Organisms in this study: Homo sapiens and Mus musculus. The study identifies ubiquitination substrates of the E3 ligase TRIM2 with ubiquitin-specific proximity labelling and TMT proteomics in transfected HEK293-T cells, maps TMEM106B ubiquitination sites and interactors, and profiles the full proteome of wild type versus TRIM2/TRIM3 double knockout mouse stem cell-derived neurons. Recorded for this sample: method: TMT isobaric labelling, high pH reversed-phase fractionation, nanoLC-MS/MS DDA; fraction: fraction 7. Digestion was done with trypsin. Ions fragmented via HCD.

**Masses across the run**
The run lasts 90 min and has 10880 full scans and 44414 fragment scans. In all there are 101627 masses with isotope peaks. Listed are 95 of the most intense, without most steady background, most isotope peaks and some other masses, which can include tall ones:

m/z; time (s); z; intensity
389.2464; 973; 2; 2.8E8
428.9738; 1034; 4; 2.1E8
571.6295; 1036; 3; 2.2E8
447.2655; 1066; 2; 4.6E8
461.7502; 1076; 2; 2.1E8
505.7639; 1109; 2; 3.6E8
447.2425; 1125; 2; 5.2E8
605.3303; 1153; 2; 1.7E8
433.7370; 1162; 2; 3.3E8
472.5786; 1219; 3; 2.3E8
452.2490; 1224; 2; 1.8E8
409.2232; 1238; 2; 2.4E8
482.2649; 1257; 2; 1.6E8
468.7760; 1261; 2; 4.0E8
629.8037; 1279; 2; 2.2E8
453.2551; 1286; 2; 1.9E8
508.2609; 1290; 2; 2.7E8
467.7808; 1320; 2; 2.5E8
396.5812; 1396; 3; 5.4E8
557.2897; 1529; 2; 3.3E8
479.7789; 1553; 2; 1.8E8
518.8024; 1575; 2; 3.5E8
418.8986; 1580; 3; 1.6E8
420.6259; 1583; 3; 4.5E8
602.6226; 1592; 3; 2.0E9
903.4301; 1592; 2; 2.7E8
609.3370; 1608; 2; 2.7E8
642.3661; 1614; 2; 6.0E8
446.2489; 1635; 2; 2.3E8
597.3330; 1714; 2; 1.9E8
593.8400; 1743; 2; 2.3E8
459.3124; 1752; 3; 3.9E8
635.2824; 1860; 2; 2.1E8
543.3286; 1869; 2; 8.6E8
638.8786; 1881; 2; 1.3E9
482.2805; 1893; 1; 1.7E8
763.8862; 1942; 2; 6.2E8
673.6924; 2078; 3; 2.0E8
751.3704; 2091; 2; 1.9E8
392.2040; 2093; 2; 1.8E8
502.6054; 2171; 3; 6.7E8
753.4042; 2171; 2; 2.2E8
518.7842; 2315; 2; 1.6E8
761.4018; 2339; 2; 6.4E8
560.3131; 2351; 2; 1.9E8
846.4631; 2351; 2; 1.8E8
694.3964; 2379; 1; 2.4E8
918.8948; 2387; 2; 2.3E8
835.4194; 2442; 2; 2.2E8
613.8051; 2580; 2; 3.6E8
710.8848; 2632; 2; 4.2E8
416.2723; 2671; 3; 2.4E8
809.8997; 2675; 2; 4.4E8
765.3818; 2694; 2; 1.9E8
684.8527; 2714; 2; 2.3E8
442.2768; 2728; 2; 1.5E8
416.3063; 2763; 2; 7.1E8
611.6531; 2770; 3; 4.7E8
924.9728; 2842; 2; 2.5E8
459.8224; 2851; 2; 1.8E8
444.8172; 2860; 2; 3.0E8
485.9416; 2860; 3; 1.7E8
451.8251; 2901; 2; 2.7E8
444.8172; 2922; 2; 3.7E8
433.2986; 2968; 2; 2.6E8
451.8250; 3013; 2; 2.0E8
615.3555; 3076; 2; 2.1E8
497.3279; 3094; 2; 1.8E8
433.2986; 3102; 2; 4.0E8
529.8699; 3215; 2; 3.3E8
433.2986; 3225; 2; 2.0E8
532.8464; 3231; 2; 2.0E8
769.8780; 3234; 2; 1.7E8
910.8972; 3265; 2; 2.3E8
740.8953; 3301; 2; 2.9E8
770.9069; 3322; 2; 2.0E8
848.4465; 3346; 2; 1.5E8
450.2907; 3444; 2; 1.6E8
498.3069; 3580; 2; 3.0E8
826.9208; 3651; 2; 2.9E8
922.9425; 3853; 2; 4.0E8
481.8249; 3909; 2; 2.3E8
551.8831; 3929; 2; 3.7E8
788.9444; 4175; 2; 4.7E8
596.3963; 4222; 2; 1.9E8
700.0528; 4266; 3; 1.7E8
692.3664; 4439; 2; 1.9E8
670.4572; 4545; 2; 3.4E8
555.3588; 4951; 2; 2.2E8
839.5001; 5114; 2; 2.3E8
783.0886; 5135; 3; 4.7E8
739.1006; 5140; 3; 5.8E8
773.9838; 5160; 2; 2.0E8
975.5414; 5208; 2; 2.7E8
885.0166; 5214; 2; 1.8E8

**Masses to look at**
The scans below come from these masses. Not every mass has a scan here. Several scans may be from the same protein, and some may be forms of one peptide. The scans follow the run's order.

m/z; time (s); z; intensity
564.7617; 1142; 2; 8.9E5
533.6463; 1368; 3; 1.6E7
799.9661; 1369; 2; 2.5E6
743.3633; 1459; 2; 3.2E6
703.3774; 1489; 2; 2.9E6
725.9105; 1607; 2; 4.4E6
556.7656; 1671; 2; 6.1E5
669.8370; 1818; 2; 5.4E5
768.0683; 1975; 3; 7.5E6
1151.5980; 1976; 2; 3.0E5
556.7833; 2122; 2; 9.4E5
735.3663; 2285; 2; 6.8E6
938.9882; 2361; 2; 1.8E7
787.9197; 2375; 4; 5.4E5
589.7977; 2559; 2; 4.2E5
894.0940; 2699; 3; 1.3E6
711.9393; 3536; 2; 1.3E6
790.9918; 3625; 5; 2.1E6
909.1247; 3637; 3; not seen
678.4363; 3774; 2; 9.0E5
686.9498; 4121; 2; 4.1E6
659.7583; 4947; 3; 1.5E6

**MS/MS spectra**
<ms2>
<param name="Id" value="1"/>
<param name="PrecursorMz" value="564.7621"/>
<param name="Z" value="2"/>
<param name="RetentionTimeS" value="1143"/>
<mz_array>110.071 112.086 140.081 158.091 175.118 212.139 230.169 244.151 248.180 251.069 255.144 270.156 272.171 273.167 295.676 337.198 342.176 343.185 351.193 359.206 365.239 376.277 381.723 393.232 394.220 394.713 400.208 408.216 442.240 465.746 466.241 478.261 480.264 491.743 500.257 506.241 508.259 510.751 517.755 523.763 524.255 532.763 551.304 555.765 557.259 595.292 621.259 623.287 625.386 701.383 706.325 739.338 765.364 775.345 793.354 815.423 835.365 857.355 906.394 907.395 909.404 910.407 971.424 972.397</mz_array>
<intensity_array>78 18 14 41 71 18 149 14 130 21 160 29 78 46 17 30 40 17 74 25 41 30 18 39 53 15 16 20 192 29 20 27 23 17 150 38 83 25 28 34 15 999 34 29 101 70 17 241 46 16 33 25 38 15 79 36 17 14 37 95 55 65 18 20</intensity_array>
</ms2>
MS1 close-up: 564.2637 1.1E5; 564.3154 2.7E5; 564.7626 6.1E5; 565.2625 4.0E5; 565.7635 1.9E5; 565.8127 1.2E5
Suggested sequence: [+229.1629]-YDDM[+15.9949]SPR
Probability: 0.99
Peaks accounted for: {"R-NH3 immonium": 112.09, "y1-NH3": 158.09, "y1": 175.12, "whole tag": 230.17, "y2-NH3": 255.14, "y2": 272.17, "y3-NH3": 342.18, "y3": 359.21, "a1": 365.24, "b1": 393.23, "y4-CH4SO": 442.24, "a2": 480.26, "y4": 506.24, "b2": 508.26, "precursor-CH4SO²⁺": 532.76, "precursor-H2O²⁺": 555.77, "a3": 595.29, "y5": 621.26, "b3": 623.29, "b4-CH4SO": 706.33, "b5-CH4SO": 793.35, "b5": 857.36}

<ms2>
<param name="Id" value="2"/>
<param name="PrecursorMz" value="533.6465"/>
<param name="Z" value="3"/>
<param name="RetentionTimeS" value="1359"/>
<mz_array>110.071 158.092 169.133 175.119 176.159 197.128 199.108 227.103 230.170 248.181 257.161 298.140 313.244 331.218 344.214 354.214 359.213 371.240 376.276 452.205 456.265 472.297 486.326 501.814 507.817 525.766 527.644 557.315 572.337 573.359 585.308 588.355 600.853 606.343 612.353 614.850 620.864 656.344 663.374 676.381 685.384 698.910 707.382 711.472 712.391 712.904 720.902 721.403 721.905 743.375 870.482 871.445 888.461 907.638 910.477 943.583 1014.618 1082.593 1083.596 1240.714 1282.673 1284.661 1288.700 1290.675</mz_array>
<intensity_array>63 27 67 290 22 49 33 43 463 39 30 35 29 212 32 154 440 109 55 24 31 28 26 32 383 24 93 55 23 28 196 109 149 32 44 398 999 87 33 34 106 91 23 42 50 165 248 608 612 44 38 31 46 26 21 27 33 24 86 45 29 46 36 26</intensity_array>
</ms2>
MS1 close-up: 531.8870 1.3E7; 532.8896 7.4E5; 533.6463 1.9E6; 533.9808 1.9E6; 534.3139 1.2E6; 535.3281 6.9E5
Suggested sequence: [+229.1629]-EPEASQK[+229.1629]PVR
Probability: 0.99
Peaks accounted for: {"y1-NH3": 158.09, "internal PV-CO": 169.13, "y1": 175.12, "internal PV": 197.13, "internal PE-CO": 199.11, "internal PE": 227.10, "whole tag": 230.17, "y2-NH3": 257.16, "internal PEA": 298.14, "a1": 331.22, "y3-NH3": 354.21, "b1": 359.21, "y3": 371.24, "b2": 456.27, "y6²⁺": 472.30, "internal QK[+229.1629]": 486.33, "y7²⁺": 507.82, "precursor-H2O³⁺": 527.64, "a3": 557.32, "y8²⁺": 572.34, "internal SQK[+229.1629]": 573.36, "b3": 585.31, "b7-NH3²⁺": 606.34, "y9-NH3²⁺": 612.35, "b7²⁺": 614.85, "y9²⁺": 620.86, "b4": 656.34, "b8²⁺": 663.37, "y4-NH3": 711.47, "b9²⁺": 712.90, "b5": 743.38, "internal PEASQK[+229.1629]": 870.48, "y6": 943.58, "y7": 1014.62, "y9": 1240.71}

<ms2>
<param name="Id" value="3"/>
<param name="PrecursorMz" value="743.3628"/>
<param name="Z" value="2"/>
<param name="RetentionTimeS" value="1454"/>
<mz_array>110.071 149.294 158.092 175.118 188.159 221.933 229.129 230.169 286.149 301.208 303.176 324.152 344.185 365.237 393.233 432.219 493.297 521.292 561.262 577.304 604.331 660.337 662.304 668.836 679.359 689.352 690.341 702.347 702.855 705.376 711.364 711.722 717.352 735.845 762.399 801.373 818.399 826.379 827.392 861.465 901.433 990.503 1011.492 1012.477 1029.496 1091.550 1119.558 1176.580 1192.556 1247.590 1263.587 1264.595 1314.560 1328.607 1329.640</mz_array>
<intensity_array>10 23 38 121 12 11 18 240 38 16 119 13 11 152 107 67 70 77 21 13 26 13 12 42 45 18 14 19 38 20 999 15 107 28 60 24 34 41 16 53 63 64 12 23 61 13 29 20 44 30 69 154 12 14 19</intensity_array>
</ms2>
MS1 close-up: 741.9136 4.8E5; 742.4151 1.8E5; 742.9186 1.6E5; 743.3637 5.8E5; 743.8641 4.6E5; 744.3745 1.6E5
Suggested sequence: [+229.1629]-YQM[+15.9949]TGVEEGAR
Probability: 0.99
Peaks accounted for: {"y1-NH3": 158.09, "y1": 175.12, "y2-NH3": 229.13, "whole tag": 230.17, "y3-NH3": 286.15, "y3": 303.18, "a1": 365.24, "b1": 393.23, "y4": 432.22, "a2": 493.30, "b2": 521.29, "y5": 561.26, "b3-CH4SO": 604.33, "b4-CH4SO": 705.38, "precursor-CH4SO²⁺": 711.36, "y7": 717.35, "b5-CH4SO": 762.40, "y8-NH3": 801.37, "y8": 818.40, "b6-CH4SO": 861.47, "y9-CH4SO": 901.43, "b7-CH4SO": 990.50, "y10-CH4SO": 1029.50, "b8-CH4SO": 1119.56}

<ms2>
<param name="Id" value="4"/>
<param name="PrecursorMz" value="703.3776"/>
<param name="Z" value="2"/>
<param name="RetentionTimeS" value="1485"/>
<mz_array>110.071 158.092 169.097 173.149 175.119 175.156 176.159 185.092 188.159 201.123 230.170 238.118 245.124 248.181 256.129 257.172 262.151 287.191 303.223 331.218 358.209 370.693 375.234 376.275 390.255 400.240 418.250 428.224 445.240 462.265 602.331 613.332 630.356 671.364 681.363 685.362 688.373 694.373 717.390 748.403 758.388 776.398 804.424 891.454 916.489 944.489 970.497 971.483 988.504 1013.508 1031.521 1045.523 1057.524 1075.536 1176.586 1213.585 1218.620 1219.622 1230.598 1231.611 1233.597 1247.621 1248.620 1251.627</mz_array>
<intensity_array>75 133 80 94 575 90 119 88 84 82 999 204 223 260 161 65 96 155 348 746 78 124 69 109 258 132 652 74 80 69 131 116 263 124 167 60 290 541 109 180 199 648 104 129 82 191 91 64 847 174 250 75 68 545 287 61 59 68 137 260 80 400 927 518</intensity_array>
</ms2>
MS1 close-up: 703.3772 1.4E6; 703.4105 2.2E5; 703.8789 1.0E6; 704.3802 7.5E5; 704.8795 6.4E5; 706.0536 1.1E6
Suggested sequence: [+229.1629]-TSPSSSPASLSR
Probability: 0.99
Peaks accounted for: {"y1-NH3": 158.09, "internal PA": 169.10, "y1": 175.12, "internal SP": 185.09, "internal SL": 201.12, "whole tag": 230.17, "internal SPA-H2O": 238.12, "y2-NH3": 245.12, "internal SPA": 256.13, "y2": 262.15, "a1": 303.22, "b1": 331.22, "y3-NH3": 358.21, "y3": 375.23, "a2": 390.26, "b2-H2O": 400.24, "b2": 418.25, "y4-NH3": 445.24, "y4": 462.27, "b4": 602.33, "y6-NH3": 613.33, "y6": 630.36, "precursor-H2O²⁺": 694.37, "y7": 717.39, "a6": 748.40, "b6-H2O": 758.39, "b6": 776.40, "y8": 804.42, "y9": 891.45, "a8": 916.49, "b8": 944.49, "y10-H2O": 970.50, "y10-NH3": 971.48, "y10": 988.50, "b9-H2O": 1013.51, "b9": 1031.52, "y11-H2O": 1057.52, "y11": 1075.54}

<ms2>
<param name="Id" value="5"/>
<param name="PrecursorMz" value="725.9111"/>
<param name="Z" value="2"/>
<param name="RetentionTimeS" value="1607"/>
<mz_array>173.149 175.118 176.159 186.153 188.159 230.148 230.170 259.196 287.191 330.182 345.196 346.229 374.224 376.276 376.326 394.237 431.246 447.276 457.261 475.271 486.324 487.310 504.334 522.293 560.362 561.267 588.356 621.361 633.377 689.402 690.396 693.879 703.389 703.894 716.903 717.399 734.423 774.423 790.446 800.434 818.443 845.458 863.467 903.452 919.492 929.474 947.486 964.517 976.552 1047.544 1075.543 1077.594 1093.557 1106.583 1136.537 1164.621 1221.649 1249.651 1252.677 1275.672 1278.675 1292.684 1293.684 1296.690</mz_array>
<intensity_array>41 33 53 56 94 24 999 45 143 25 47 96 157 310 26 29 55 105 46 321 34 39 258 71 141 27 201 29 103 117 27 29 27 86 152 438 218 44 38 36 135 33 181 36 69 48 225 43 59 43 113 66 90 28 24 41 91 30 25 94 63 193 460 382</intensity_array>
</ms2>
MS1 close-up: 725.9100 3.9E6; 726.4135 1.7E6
Suggested sequence: [+229.1629]-GSTIETEQK[+229.1629]
Probability: 0.99
Peaks accounted for: {"whole tag": 230.17, "a1": 259.20, "b1": 287.19, "a2": 346.23, "b2": 374.22, "y1": 376.28, "a3": 447.28, "b3-H2O": 457.26, "b3": 475.27, "y2-H2O": 486.32, "y2-NH3": 487.31, "y2": 504.33, "a4": 560.36, "b4": 588.36, "y3": 633.38, "a5": 689.40, "precursor-H2O²⁺": 716.90, "b5": 717.40, "y4": 734.42, "a6": 790.45, "b6-H2O": 800.43, "b6": 818.44, "y5-H2O": 845.46, "y5": 863.47, "a7": 919.49, "b7-H2O": 929.47, "b7": 947.49, "y6": 976.55, "b8": 1075.54, "y7": 1077.59, "y8": 1164.62}

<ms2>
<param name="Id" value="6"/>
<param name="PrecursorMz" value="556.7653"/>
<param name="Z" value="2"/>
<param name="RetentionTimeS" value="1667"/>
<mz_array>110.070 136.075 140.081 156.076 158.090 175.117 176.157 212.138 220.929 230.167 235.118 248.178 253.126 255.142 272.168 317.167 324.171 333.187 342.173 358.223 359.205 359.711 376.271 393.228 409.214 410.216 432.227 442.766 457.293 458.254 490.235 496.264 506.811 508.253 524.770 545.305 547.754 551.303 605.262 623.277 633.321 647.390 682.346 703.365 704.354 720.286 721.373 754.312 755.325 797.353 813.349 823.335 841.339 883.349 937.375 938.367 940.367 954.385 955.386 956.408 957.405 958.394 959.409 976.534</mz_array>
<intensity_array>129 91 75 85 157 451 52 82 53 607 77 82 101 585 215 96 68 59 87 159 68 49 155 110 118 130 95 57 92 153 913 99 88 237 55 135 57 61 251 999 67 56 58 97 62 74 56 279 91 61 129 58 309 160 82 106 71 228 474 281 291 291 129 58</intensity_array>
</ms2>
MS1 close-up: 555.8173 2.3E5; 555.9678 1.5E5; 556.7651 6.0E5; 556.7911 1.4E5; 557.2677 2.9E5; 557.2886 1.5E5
Against scan 1, the neutral mass is about 15.99 Da lighter. Shared peaks include scan 1's b1, b2, b3, y1 and y2. Shifted by that mass: scan 1's y4 to 490.24, y5 to 605.26.
Suggested sequence: [+229.1629]-YDDMSPR
Probability: 0.99
Peaks accounted for: {"Y immonium": 136.08, "y1-NH3": 158.09, "y1": 175.12, "whole tag": 230.17, "y2-NH3": 255.14, "y2": 272.17, "y3-NH3": 342.17, "b1": 393.23, "y4": 490.24, "b2": 508.25, "precursor-H2O²⁺": 547.75, "y5": 605.26, "b3": 623.28, "y6": 720.29, "b4": 754.31, "a5": 813.35, "b5-H2O": 823.34, "b5": 841.34}

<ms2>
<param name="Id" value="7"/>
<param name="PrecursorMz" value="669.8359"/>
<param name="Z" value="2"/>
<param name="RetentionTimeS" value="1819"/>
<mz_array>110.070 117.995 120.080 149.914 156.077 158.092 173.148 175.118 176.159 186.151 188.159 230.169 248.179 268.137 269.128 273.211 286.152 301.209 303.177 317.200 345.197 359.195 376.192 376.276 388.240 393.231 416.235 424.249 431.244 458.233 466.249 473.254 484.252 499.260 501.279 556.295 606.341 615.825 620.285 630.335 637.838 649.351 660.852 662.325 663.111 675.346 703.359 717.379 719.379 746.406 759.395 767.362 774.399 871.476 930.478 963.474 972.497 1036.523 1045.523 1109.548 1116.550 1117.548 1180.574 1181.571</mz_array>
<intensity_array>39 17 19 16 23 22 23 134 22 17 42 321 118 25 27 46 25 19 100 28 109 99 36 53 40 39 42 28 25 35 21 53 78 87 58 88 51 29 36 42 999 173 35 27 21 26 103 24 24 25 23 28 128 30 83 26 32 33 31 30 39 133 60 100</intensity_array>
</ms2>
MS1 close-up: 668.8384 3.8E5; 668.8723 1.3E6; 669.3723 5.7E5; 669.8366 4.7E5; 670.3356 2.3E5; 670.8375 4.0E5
Suggested sequence: [+229.1629]-DAGM[+15.9949]FAPTQR
Probability: 0.99
Peaks accounted for: {"F immonium": 120.08, "y1-NH3": 158.09, "y1": 175.12, "whole tag": 230.17, "y2-NH3": 286.15, "y2": 303.18, "a1": 317.20, "b1": 345.20, "a2": 388.24, "b2": 416.24, "b3": 473.25, "y4-NH3": 484.25, "y4": 501.28, "b4-CH4SO": 556.30, "b4": 620.29, "precursor-CH4SO²⁺": 637.84, "b5-CH4SO": 703.36, "y6": 719.38, "b5": 767.36, "b6-CH4SO": 774.40, "y9-CH4SO": 930.48, "b8-CH4SO": 972.50}

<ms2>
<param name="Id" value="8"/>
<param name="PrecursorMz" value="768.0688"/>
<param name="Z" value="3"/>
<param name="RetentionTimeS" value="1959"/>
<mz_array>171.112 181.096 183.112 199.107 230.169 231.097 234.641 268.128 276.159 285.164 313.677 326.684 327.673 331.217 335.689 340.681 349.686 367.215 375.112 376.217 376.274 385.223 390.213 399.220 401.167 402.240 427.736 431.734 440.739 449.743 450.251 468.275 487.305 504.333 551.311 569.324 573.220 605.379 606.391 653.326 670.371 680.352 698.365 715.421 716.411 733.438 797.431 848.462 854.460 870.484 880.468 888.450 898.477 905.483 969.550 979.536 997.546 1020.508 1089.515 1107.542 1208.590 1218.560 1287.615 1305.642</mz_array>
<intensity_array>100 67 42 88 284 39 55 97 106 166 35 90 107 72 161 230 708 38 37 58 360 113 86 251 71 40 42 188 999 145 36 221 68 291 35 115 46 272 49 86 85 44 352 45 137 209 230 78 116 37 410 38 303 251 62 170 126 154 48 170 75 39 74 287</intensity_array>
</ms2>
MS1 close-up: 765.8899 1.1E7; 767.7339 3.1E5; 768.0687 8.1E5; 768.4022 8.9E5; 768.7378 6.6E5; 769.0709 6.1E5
Suggested sequence: [+229.1629]-THTEVTVPTSN[+0.9840]GDQTQK[+229.1629]
Probability: 0.99
Peaks accounted for: {"internal PT-CO": 171.11, "internal PT-H2O": 181.10, "internal PT": 199.11, "whole tag": 230.17, "internal TE": 231.10, "b2²⁺": 234.64, "b3-H2O²⁺": 276.16, "b3²⁺": 285.16, "b1": 331.22, "b4-H2O²⁺": 340.68, "b4²⁺": 349.69, "internal SN[+0.9840]GD": 375.11, "y1": 376.27, "b5-H2O²⁺": 390.21, "b5²⁺": 399.22, "internal PTSN[+0.9840]": 401.17, "b6-H2O²⁺": 440.74, "b6²⁺": 449.74, "b2": 468.28, "y2-NH3": 487.31, "y2": 504.33, "b3-H2O": 551.31, "b3": 569.32, "y3": 605.38, "y10²⁺": 653.33, "a4": 670.37, "b4-H2O": 680.35, "b4": 698.37, "y4-H2O": 715.42, "y4-NH3": 716.41, "y4": 733.44, "b5": 797.43, "y5": 848.46, "a6": 870.48, "b6-H2O": 880.47, "b6": 898.48, "y6": 905.48, "a7": 969.55, "b7-H2O": 979.54, "b7": 997.55, "y7": 1020.51, "y8": 1107.54, "y9": 1208.59, "y10": 1305.64}

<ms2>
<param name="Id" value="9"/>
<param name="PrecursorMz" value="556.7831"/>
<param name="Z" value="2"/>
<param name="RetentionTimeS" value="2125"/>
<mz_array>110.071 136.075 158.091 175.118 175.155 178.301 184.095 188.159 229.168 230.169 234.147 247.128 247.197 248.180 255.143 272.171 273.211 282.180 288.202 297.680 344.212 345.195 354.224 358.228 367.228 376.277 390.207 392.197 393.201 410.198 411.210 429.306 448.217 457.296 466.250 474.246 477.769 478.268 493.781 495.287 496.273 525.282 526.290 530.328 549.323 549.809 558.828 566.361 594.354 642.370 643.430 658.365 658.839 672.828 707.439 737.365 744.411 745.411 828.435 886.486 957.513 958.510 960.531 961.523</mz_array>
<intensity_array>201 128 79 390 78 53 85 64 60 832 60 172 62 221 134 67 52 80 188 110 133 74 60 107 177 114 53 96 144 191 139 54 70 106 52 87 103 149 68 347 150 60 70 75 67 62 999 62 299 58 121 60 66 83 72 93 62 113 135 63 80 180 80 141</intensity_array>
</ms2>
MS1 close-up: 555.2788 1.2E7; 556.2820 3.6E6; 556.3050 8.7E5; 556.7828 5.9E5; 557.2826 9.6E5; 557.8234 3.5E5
Suggested sequence: unassigned

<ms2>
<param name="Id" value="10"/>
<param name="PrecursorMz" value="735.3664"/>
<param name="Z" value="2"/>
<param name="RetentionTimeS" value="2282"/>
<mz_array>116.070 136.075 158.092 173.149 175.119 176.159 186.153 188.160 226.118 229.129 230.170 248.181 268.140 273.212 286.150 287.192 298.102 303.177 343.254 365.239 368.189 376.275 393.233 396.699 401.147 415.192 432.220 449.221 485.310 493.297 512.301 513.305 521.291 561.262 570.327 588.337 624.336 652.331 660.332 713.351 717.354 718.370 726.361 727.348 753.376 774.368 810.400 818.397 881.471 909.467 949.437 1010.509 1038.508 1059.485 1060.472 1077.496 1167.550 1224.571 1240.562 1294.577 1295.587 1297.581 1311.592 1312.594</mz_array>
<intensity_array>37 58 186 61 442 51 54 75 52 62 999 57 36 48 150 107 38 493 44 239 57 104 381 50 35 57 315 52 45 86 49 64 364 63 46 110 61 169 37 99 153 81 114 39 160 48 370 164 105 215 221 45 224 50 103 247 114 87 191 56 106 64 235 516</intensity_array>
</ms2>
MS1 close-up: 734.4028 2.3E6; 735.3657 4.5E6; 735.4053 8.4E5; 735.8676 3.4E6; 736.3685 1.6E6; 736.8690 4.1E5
Relative to scan 3, the neutral mass is about 15.99 Da lighter. Recurring here: that scan's b1, b2, y1, y3, y4, y5, y7 and y8.
Suggested sequence: [+229.1629]-YQMTGVEEGAR
Probability: 0.99
Peaks accounted for: {"Y immonium": 136.08, "y1-NH3": 158.09, "y1": 175.12, "y2-NH3": 229.13, "whole tag": 230.17, "y3-NH3": 286.15, "y3": 303.18, "a1": 365.24, "b1": 393.23, "y4-NH3": 415.19, "y4": 432.22, "a2": 493.30, "b2": 521.29, "y5": 561.26, "a3": 624.34, "b3": 652.33, "y6": 660.33, "y7": 717.35, "precursor-H2O²⁺": 726.36, "b4": 753.38, "b5": 810.40, "y8": 818.40, "a6": 881.47, "b6": 909.47, "y9": 949.44, "a7": 1010.51, "b7": 1038.51, "y10-H2O": 1059.49, "y10-NH3": 1060.47, "y10": 1077.50, "b8": 1167.55, "b9": 1224.57}

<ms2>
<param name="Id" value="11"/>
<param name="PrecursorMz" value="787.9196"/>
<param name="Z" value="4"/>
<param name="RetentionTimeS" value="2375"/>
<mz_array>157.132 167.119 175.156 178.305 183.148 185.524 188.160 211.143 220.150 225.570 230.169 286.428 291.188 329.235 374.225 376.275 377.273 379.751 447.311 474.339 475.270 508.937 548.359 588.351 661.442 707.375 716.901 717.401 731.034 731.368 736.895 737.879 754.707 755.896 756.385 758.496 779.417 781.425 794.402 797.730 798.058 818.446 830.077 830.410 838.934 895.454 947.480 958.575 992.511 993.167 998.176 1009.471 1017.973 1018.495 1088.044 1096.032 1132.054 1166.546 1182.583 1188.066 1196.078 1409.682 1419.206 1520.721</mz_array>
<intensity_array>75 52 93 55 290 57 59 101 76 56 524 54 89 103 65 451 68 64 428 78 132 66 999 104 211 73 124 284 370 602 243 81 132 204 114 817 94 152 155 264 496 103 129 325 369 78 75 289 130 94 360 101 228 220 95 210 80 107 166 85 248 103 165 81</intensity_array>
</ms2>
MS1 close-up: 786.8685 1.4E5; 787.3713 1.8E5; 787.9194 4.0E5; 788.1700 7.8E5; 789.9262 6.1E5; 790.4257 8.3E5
Relative to scan 5, the neutral mass is about 1697.84 Da heavier. Recurring here: that scan's b2, b3, b4, b5, b6, b7 and y1.
Suggested sequence: [+229.1629]-GSTIETEQK[+229.1629]EDRNEDAEPITAK[+229.1629]
Probability: 0.99
Peaks accounted for: {"internal PI-CO": 183.15, "internal PI": 211.14, "whole tag": 230.17, "b2": 374.23, "y1": 376.28, "y5²⁺": 379.75, "y2": 447.31, "b3": 475.27, "y3": 548.36, "b4": 588.35, "y4": 661.44, "b9²⁺": 716.90, "b5": 717.40, "b15³⁺": 731.03, "b15³⁺ iso1": 731.37, "y11²⁺": 736.90, "b16³⁺": 754.71, "y5": 758.50, "b10²⁺": 781.43, "y12²⁺": 794.40, "b17³⁺": 797.73, "b17³⁺ iso1": 798.06, "b6": 818.45, "b18³⁺": 830.08, "b18³⁺ iso1": 830.41, "b11²⁺": 838.93, "b7": 947.48, "y7": 958.58, "b15²⁺": 1096.03, "b17²⁺": 1196.08}

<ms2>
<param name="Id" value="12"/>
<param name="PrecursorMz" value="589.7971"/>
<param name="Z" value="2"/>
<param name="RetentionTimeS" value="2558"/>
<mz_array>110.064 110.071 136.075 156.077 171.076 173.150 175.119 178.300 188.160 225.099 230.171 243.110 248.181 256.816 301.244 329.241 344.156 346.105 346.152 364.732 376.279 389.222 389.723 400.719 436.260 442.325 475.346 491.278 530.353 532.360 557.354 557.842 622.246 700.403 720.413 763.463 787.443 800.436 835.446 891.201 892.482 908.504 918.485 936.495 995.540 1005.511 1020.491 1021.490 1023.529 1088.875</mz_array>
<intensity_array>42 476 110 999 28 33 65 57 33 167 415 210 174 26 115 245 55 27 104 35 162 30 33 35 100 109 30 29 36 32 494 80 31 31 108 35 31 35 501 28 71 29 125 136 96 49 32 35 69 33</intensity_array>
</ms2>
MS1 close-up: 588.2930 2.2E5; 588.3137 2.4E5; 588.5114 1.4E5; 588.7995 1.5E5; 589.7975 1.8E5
Suggested sequence: [+229.1629]-VLDYDTSH
Probability: 0.99
Peaks accounted for: {"H immonium": 110.07, "Y immonium": 136.08, "y1": 156.08, "y2-H2O": 225.10, "whole tag": 230.17, "y2": 243.11, "a1": 301.24, "b1": 329.24, "y3": 344.16, "b2": 442.33, "b3": 557.35, "y5": 622.25, "b4": 720.41, "b5": 835.45, "b6-H2O": 918.49, "b6": 936.50, "b7-H2O": 1005.51, "b7": 1023.53}

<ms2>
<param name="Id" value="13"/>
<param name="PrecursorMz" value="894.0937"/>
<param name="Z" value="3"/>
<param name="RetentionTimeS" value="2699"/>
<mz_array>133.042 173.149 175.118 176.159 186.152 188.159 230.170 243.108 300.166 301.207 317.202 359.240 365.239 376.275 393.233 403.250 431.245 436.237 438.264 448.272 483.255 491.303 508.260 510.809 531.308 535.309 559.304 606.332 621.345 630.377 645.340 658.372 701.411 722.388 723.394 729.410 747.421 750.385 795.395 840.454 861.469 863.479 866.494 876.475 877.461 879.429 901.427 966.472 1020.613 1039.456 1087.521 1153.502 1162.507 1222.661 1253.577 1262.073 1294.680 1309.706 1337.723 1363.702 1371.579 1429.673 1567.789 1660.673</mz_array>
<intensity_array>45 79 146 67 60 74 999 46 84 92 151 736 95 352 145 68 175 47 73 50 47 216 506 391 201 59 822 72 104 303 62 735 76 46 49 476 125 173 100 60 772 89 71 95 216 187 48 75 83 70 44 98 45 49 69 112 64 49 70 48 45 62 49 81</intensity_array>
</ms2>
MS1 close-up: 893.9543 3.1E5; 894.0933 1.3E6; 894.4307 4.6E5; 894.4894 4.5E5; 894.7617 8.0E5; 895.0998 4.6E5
Suggested sequence: [+229.1629]-YDLEEC[+57.0215]TC[+57.0215]ASSDGK[+229.1629]DDK[+229.1629]
Probability: 0.99
Peaks accounted for: {"C(cam) immonium": 133.04, "whole tag": 230.17, "a1": 365.24, "y1": 376.28, "b1": 393.23, "y2": 491.30, "b2": 508.26, "y5²⁺": 510.81, "y3": 606.33, "b3": 621.35, "internal DGK[+229.1629]D": 645.34, "a4": 722.39, "b4": 750.39, "b5": 879.43, "y12²⁺": 901.43, "y5": 1020.61, "b6": 1039.46, "y7": 1222.66, "y8": 1309.71, "y9-NH3": 1363.70, "b9": 1371.58, "b12": 1660.67}

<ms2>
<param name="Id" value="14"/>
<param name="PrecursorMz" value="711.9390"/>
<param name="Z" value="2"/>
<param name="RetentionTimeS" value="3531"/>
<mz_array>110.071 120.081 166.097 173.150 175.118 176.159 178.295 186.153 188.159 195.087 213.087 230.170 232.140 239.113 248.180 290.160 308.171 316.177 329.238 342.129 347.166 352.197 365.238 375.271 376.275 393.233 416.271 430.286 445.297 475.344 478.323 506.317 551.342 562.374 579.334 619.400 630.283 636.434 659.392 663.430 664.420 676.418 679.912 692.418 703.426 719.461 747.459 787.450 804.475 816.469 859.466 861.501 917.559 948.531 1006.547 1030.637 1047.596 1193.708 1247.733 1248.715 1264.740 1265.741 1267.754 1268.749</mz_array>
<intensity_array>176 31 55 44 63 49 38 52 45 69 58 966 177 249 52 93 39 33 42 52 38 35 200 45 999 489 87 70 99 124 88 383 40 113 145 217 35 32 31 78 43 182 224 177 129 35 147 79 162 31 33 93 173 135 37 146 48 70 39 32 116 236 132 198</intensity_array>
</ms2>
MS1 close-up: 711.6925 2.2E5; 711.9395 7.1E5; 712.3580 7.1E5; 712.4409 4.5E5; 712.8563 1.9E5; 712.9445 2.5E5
Suggested sequence: [+229.1629]-YLLQNSVK[+229.1629]
Probability: 0.99
Peaks accounted for: {"whole tag": 230.17, "a1": 365.24, "y1": 376.28, "b1": 393.23, "y2": 475.34, "a2": 478.32, "b2": 506.32, "y3": 562.37, "b3": 619.40, "y4-NH3": 659.39, "y4": 676.42, "precursor-NH3²⁺": 703.43, "a4": 719.46, "b4": 747.46, "y5-NH3": 787.45, "y5": 804.48, "b5": 861.50, "y6": 917.56, "b6": 948.53, "y7": 1030.64, "b7": 1047.60}

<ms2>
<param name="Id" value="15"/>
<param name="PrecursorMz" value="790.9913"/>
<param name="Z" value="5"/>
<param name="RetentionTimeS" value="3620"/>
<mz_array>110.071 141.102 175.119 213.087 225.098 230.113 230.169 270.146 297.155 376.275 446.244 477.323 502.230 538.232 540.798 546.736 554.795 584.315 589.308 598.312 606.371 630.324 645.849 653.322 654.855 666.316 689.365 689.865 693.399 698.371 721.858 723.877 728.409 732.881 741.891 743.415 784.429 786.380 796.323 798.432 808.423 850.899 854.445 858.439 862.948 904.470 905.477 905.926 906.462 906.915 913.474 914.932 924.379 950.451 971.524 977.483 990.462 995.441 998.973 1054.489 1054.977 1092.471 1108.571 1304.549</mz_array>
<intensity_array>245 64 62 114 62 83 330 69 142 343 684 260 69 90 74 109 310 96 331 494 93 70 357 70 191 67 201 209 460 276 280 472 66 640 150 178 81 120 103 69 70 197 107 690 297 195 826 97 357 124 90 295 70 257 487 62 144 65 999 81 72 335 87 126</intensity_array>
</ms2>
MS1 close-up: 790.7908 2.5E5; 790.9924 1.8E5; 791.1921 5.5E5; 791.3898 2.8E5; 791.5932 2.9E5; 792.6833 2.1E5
Suggested sequence: [+229.1629]-TDPSLDLHSLSSIETQPAQEEHREDPDSETK[+229.1629] picked at isotope +1
Probability: 0.99
Peaks accounted for: {"H immonium": 110.07, "internal DP": 213.09, "internal HS": 225.10, "internal TQ": 230.11, "whole tag": 230.17, "internal QPA": 297.16, "y1": 376.28, "b2": 446.24, "y2": 477.32, "b8²⁺": 554.80, "b9-H2O²⁺": 589.31, "b9²⁺": 598.31, "y3": 606.37, "b4": 630.32, "b10-H2O²⁺": 645.85, "y9²⁺": 653.32, "b10²⁺": 654.86, "y15³⁺": 666.32, "b11-H2O²⁺": 689.37, "b11-H2O²⁺ iso1": 689.87, "y4": 693.40, "b11²⁺": 698.37, "y10²⁺": 721.86, "b12-H2O²⁺": 732.88, "b12²⁺": 741.89, "b5": 743.42, "y11²⁺": 786.38, "b13²⁺": 798.43, "y5": 808.42, "y12²⁺": 850.90, "b6": 858.44, "b14²⁺": 862.95, "b15-H2O²⁺": 904.47, "y6": 905.48, "y13-H2O²⁺": 905.93, "b15²⁺": 913.47, "y13²⁺": 914.93, "y14²⁺": 950.45, "b7": 971.52, "y15-NH3²⁺": 990.46, "y15²⁺": 998.97, "y16-NH3²⁺": 1054.49, "b8": 1108.57}

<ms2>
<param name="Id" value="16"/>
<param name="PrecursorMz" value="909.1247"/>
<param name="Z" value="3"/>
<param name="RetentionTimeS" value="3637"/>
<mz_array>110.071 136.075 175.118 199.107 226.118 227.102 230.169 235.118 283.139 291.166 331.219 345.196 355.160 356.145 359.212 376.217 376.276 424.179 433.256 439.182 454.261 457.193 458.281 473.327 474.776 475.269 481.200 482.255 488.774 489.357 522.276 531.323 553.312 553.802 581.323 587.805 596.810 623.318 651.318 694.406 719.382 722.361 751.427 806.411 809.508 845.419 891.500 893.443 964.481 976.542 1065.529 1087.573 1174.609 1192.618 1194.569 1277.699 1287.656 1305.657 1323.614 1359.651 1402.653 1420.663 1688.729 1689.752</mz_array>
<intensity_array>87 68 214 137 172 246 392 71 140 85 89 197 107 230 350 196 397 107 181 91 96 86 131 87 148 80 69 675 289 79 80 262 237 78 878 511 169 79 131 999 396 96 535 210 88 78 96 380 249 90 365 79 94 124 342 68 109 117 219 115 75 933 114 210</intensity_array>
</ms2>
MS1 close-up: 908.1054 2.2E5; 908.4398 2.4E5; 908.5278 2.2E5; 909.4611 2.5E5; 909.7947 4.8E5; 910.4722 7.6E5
Suggested sequence: [+229.1629]-DHVLGPQESLPEETASSPFTQAR
Probability: 0.99
Peaks accounted for: {"H immonium": 110.07, "y1": 175.12, "internal PE-CO": 199.11, "internal PQ": 226.12, "internal PE": 227.10, "whole tag": 230.17, "internal GPQ": 283.14, "b3²⁺": 291.17, "b1": 345.20, "internal PQE": 355.16, "internal PEE": 356.15, "b5²⁺": 376.22, "a2": 454.26, "internal PEET": 457.19, "b2": 482.26, "b7²⁺": 488.77, "b3": 581.32, "b9-H2O²⁺": 587.81, "b9²⁺": 596.81, "b4": 694.41, "y6": 719.38, "b5": 751.43, "y7": 806.41, "y8": 893.44, "y9": 964.48, "b7": 976.54, "y10": 1065.53, "b8-H2O": 1087.57, "b9-H2O": 1174.61, "b9": 1192.62, "y11": 1194.57, "y12": 1323.61, "y13-H2O": 1402.65, "y13": 1420.66}

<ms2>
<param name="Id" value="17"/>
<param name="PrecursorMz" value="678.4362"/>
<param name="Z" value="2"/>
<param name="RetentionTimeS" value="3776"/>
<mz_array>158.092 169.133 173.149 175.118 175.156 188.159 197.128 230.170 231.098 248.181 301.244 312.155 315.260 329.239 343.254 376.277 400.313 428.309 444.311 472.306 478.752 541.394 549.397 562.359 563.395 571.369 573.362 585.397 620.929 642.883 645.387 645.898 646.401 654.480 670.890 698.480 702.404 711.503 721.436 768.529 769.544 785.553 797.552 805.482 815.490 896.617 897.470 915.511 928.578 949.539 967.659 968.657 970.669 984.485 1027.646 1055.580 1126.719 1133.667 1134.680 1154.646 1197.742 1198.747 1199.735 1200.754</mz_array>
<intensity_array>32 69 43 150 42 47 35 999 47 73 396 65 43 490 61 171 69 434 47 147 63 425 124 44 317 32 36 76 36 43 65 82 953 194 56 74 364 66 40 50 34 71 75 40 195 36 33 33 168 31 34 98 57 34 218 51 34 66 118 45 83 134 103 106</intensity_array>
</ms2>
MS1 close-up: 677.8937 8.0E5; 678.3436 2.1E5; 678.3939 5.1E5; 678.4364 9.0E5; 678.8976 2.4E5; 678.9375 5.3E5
Suggested sequence: [+229.1629]-VVLIGGK[+229.1629]PD
Probability: 0.99
Peaks accounted for: {"whole tag": 230.17, "y2": 231.10, "a1": 301.24, "b1": 329.24, "a2": 400.31, "b2": 428.31, "b3": 541.39, "b7²⁺": 563.40, "internal IGGK[+229.1629]": 585.40, "y4": 645.39, "b4": 654.48, "y5": 702.40, "b5": 711.50, "b6": 768.53, "y6": 815.49, "y7": 928.58, "y8": 1027.65}

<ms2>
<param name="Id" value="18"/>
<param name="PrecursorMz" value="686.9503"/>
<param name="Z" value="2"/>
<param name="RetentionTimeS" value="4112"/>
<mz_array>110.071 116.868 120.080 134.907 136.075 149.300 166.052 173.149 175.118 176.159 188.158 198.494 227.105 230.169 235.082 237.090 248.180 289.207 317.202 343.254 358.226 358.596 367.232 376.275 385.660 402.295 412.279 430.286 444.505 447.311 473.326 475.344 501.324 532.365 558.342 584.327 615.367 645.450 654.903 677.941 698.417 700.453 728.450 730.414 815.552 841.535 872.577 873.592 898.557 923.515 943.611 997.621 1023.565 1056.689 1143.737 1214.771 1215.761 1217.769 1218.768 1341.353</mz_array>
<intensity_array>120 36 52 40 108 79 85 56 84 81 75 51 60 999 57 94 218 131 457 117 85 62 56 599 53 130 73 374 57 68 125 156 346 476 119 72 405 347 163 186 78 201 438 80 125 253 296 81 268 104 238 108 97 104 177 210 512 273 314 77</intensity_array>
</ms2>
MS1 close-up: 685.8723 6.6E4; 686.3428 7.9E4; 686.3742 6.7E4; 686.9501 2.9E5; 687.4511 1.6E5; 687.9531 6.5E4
Suggested sequence: [+229.1629]-SLAGGIIGVK[+229.1629]
Probability: 0.99
Peaks accounted for: {"whole tag": 230.17, "a1": 289.21, "b1": 317.20, "y1": 376.28, "a2": 402.30, "b2-H2O": 412.28, "b2": 430.29, "a3": 473.33, "y2": 475.34, "b3": 501.32, "y3": 532.37, "b4": 558.34, "b5": 615.37, "y4": 645.45, "precursor-H2O²⁺": 677.94, "a6": 700.45, "b6": 728.45, "y6": 815.55, "b7": 841.54, "y7": 872.58, "b8": 898.56, "y8": 943.61, "b9": 997.62, "y9": 1056.69}

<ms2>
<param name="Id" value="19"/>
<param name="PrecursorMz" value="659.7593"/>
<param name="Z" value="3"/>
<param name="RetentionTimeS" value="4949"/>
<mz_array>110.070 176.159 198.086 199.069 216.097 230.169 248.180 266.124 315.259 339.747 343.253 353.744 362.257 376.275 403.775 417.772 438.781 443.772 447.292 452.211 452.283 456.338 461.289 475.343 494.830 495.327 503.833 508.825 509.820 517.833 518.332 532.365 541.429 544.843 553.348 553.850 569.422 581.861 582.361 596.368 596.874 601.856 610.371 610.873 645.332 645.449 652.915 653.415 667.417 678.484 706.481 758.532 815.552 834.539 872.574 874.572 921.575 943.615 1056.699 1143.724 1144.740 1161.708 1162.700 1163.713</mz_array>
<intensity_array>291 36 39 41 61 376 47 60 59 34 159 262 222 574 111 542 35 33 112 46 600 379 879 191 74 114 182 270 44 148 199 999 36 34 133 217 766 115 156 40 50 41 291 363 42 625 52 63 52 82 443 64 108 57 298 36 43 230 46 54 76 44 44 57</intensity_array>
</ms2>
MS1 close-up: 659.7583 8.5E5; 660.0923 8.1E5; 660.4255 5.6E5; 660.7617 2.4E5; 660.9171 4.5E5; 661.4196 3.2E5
Against scan 18, this peptide measures about 604.37 Da heavier. The peaks in common include scan 18's y1, y2, y3, y4, y6, y7, y8 and y9. Shifted by that mass: that scan's b1 to 921.58 (b6 here).
Suggested sequence: [+229.1629]-LLIHQSLAGGIIGVK[+229.1629]
Probability: 0.99
Peaks accounted for: {"H immonium": 110.07, "internal QS-H2O": 198.09, "internal QS": 216.10, "whole tag": 230.17, "internal HQ": 266.12, "a1": 315.26, "b1": 343.25, "b4²⁺": 353.74, "y1": 376.28, "b5²⁺": 417.77, "b6-H2O²⁺": 452.28, "b2": 456.34, "b6²⁺": 461.29, "y2": 475.34, "b7-H2O²⁺": 508.83, "b7²⁺": 517.83, "y3": 532.37, "a3": 541.43, "b8²⁺": 553.35, "b3": 569.42, "b9²⁺": 581.86, "b9²⁺ iso1": 582.36, "b10-NH3²⁺": 601.86, "b10²⁺": 610.37, "b10²⁺ iso1": 610.87, "y4": 645.45, "a4": 678.48, "b4": 706.48, "y5": 758.53, "y6": 815.55, "b5": 834.54, "y7": 872.57, "b6": 921.58, "y8": 943.62, "y9": 1056.70, "y10": 1143.72}

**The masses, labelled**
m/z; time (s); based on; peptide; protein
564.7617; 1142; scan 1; [+229.1629]-YDDM[+15.9949]SPR; Hnrnpk
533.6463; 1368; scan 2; [+229.1629]-EPEASQK[+229.1629]PVR; Epb41
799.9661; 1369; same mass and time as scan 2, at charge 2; [+229.1629]-EPEASQK[+229.1629]PVR; Epb41
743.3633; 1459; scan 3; [+229.1629]-YQM[+15.9949]TGVEEGAR; Adam10
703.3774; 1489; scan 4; [+229.1629]-TSPSSSPASLSR; Pcyt1a
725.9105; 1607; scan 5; [+229.1629]-GSTIETEQK[+229.1629]; Enah
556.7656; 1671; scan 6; [+229.1629]-YDDMSPR; Hnrnpk
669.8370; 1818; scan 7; [+229.1629]-DAGM[+15.9949]FAPTQR; Pcyt1a
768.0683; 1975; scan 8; [+229.1629]-THTEVTVPTSN[+0.9840]GDQTQK[+229.1629]; Epb41
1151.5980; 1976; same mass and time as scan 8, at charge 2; [+229.1629]-THTEVTVPTSN[+0.9840]GDQTQK[+229.1629]; Epb41
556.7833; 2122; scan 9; unknown; -
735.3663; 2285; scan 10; [+229.1629]-YQMTGVEEGAR; Adam10
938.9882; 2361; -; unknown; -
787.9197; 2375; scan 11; [+229.1629]-GSTIETEQK[+229.1629]EDRNEDAEPITAK[+229.1629]; Enah
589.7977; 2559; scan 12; [+229.1629]-VLDYDTSH; Adam10
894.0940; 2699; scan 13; [+229.1629]-YDLEEC[+57.0215]TC[+57.0215]ASSDGK[+229.1629]DDK[+229.1629]; Adam10
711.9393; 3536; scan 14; [+229.1629]-YLLQNSVK[+229.1629]; Hnrnpk
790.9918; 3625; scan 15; [+229.1629]-TDPSLDLHSLSSIETQPAQEEHREDPDSETK[+229.1629] picked at isotope +1; Epb41
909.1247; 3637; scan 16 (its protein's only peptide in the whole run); [+229.1629]-DHVLGPQESLPEETASSPFTQAR; Unc13b (rests on one peptide)
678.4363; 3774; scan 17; [+229.1629]-VVLIGGK[+229.1629]PD; Hnrnpk
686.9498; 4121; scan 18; [+229.1629]-SLAGGIIGVK[+229.1629]; Hnrnpk
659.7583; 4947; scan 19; [+229.1629]-LLIHQSLAGGIIGVK[+229.1629]; Hnrnpk

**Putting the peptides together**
- Scans 1, 6, 14, 17, 18 and 19: 5 peptides of Heterogeneous nuclear ribonucleoprotein K (Hnrnpk, P61979). These scans cover residues 149-163, 192-200, 280-286 and 449-456 of its 463 residues.
- Scans 2, 8 and 15: 3 peptides of Protein 4.1 (Epb41, P48193). These scans cover residues 143-173, 197-206 and 613-629 of its 858 residues.
- Scans 3, 10, 12 and 13: 3 peptides of Disintegrin and metalloproteinase domain-containing protein 10 (Adam10, O35598). These scans cover residues 94-101, 185-195 and 576-592 of its 749 residues.
- Scans 4 and 7: 2 peptides of Choline-phosphate cytidylyltransferase A (Pcyt1a, P49586). These scans cover residues 187-196 and 342-353 of its 367 residues.
- Scans 5 and 11: 2 peptides of Protein enabled homolog (Enah, Q03173). These scans cover residues 694-715 of its 802 residues.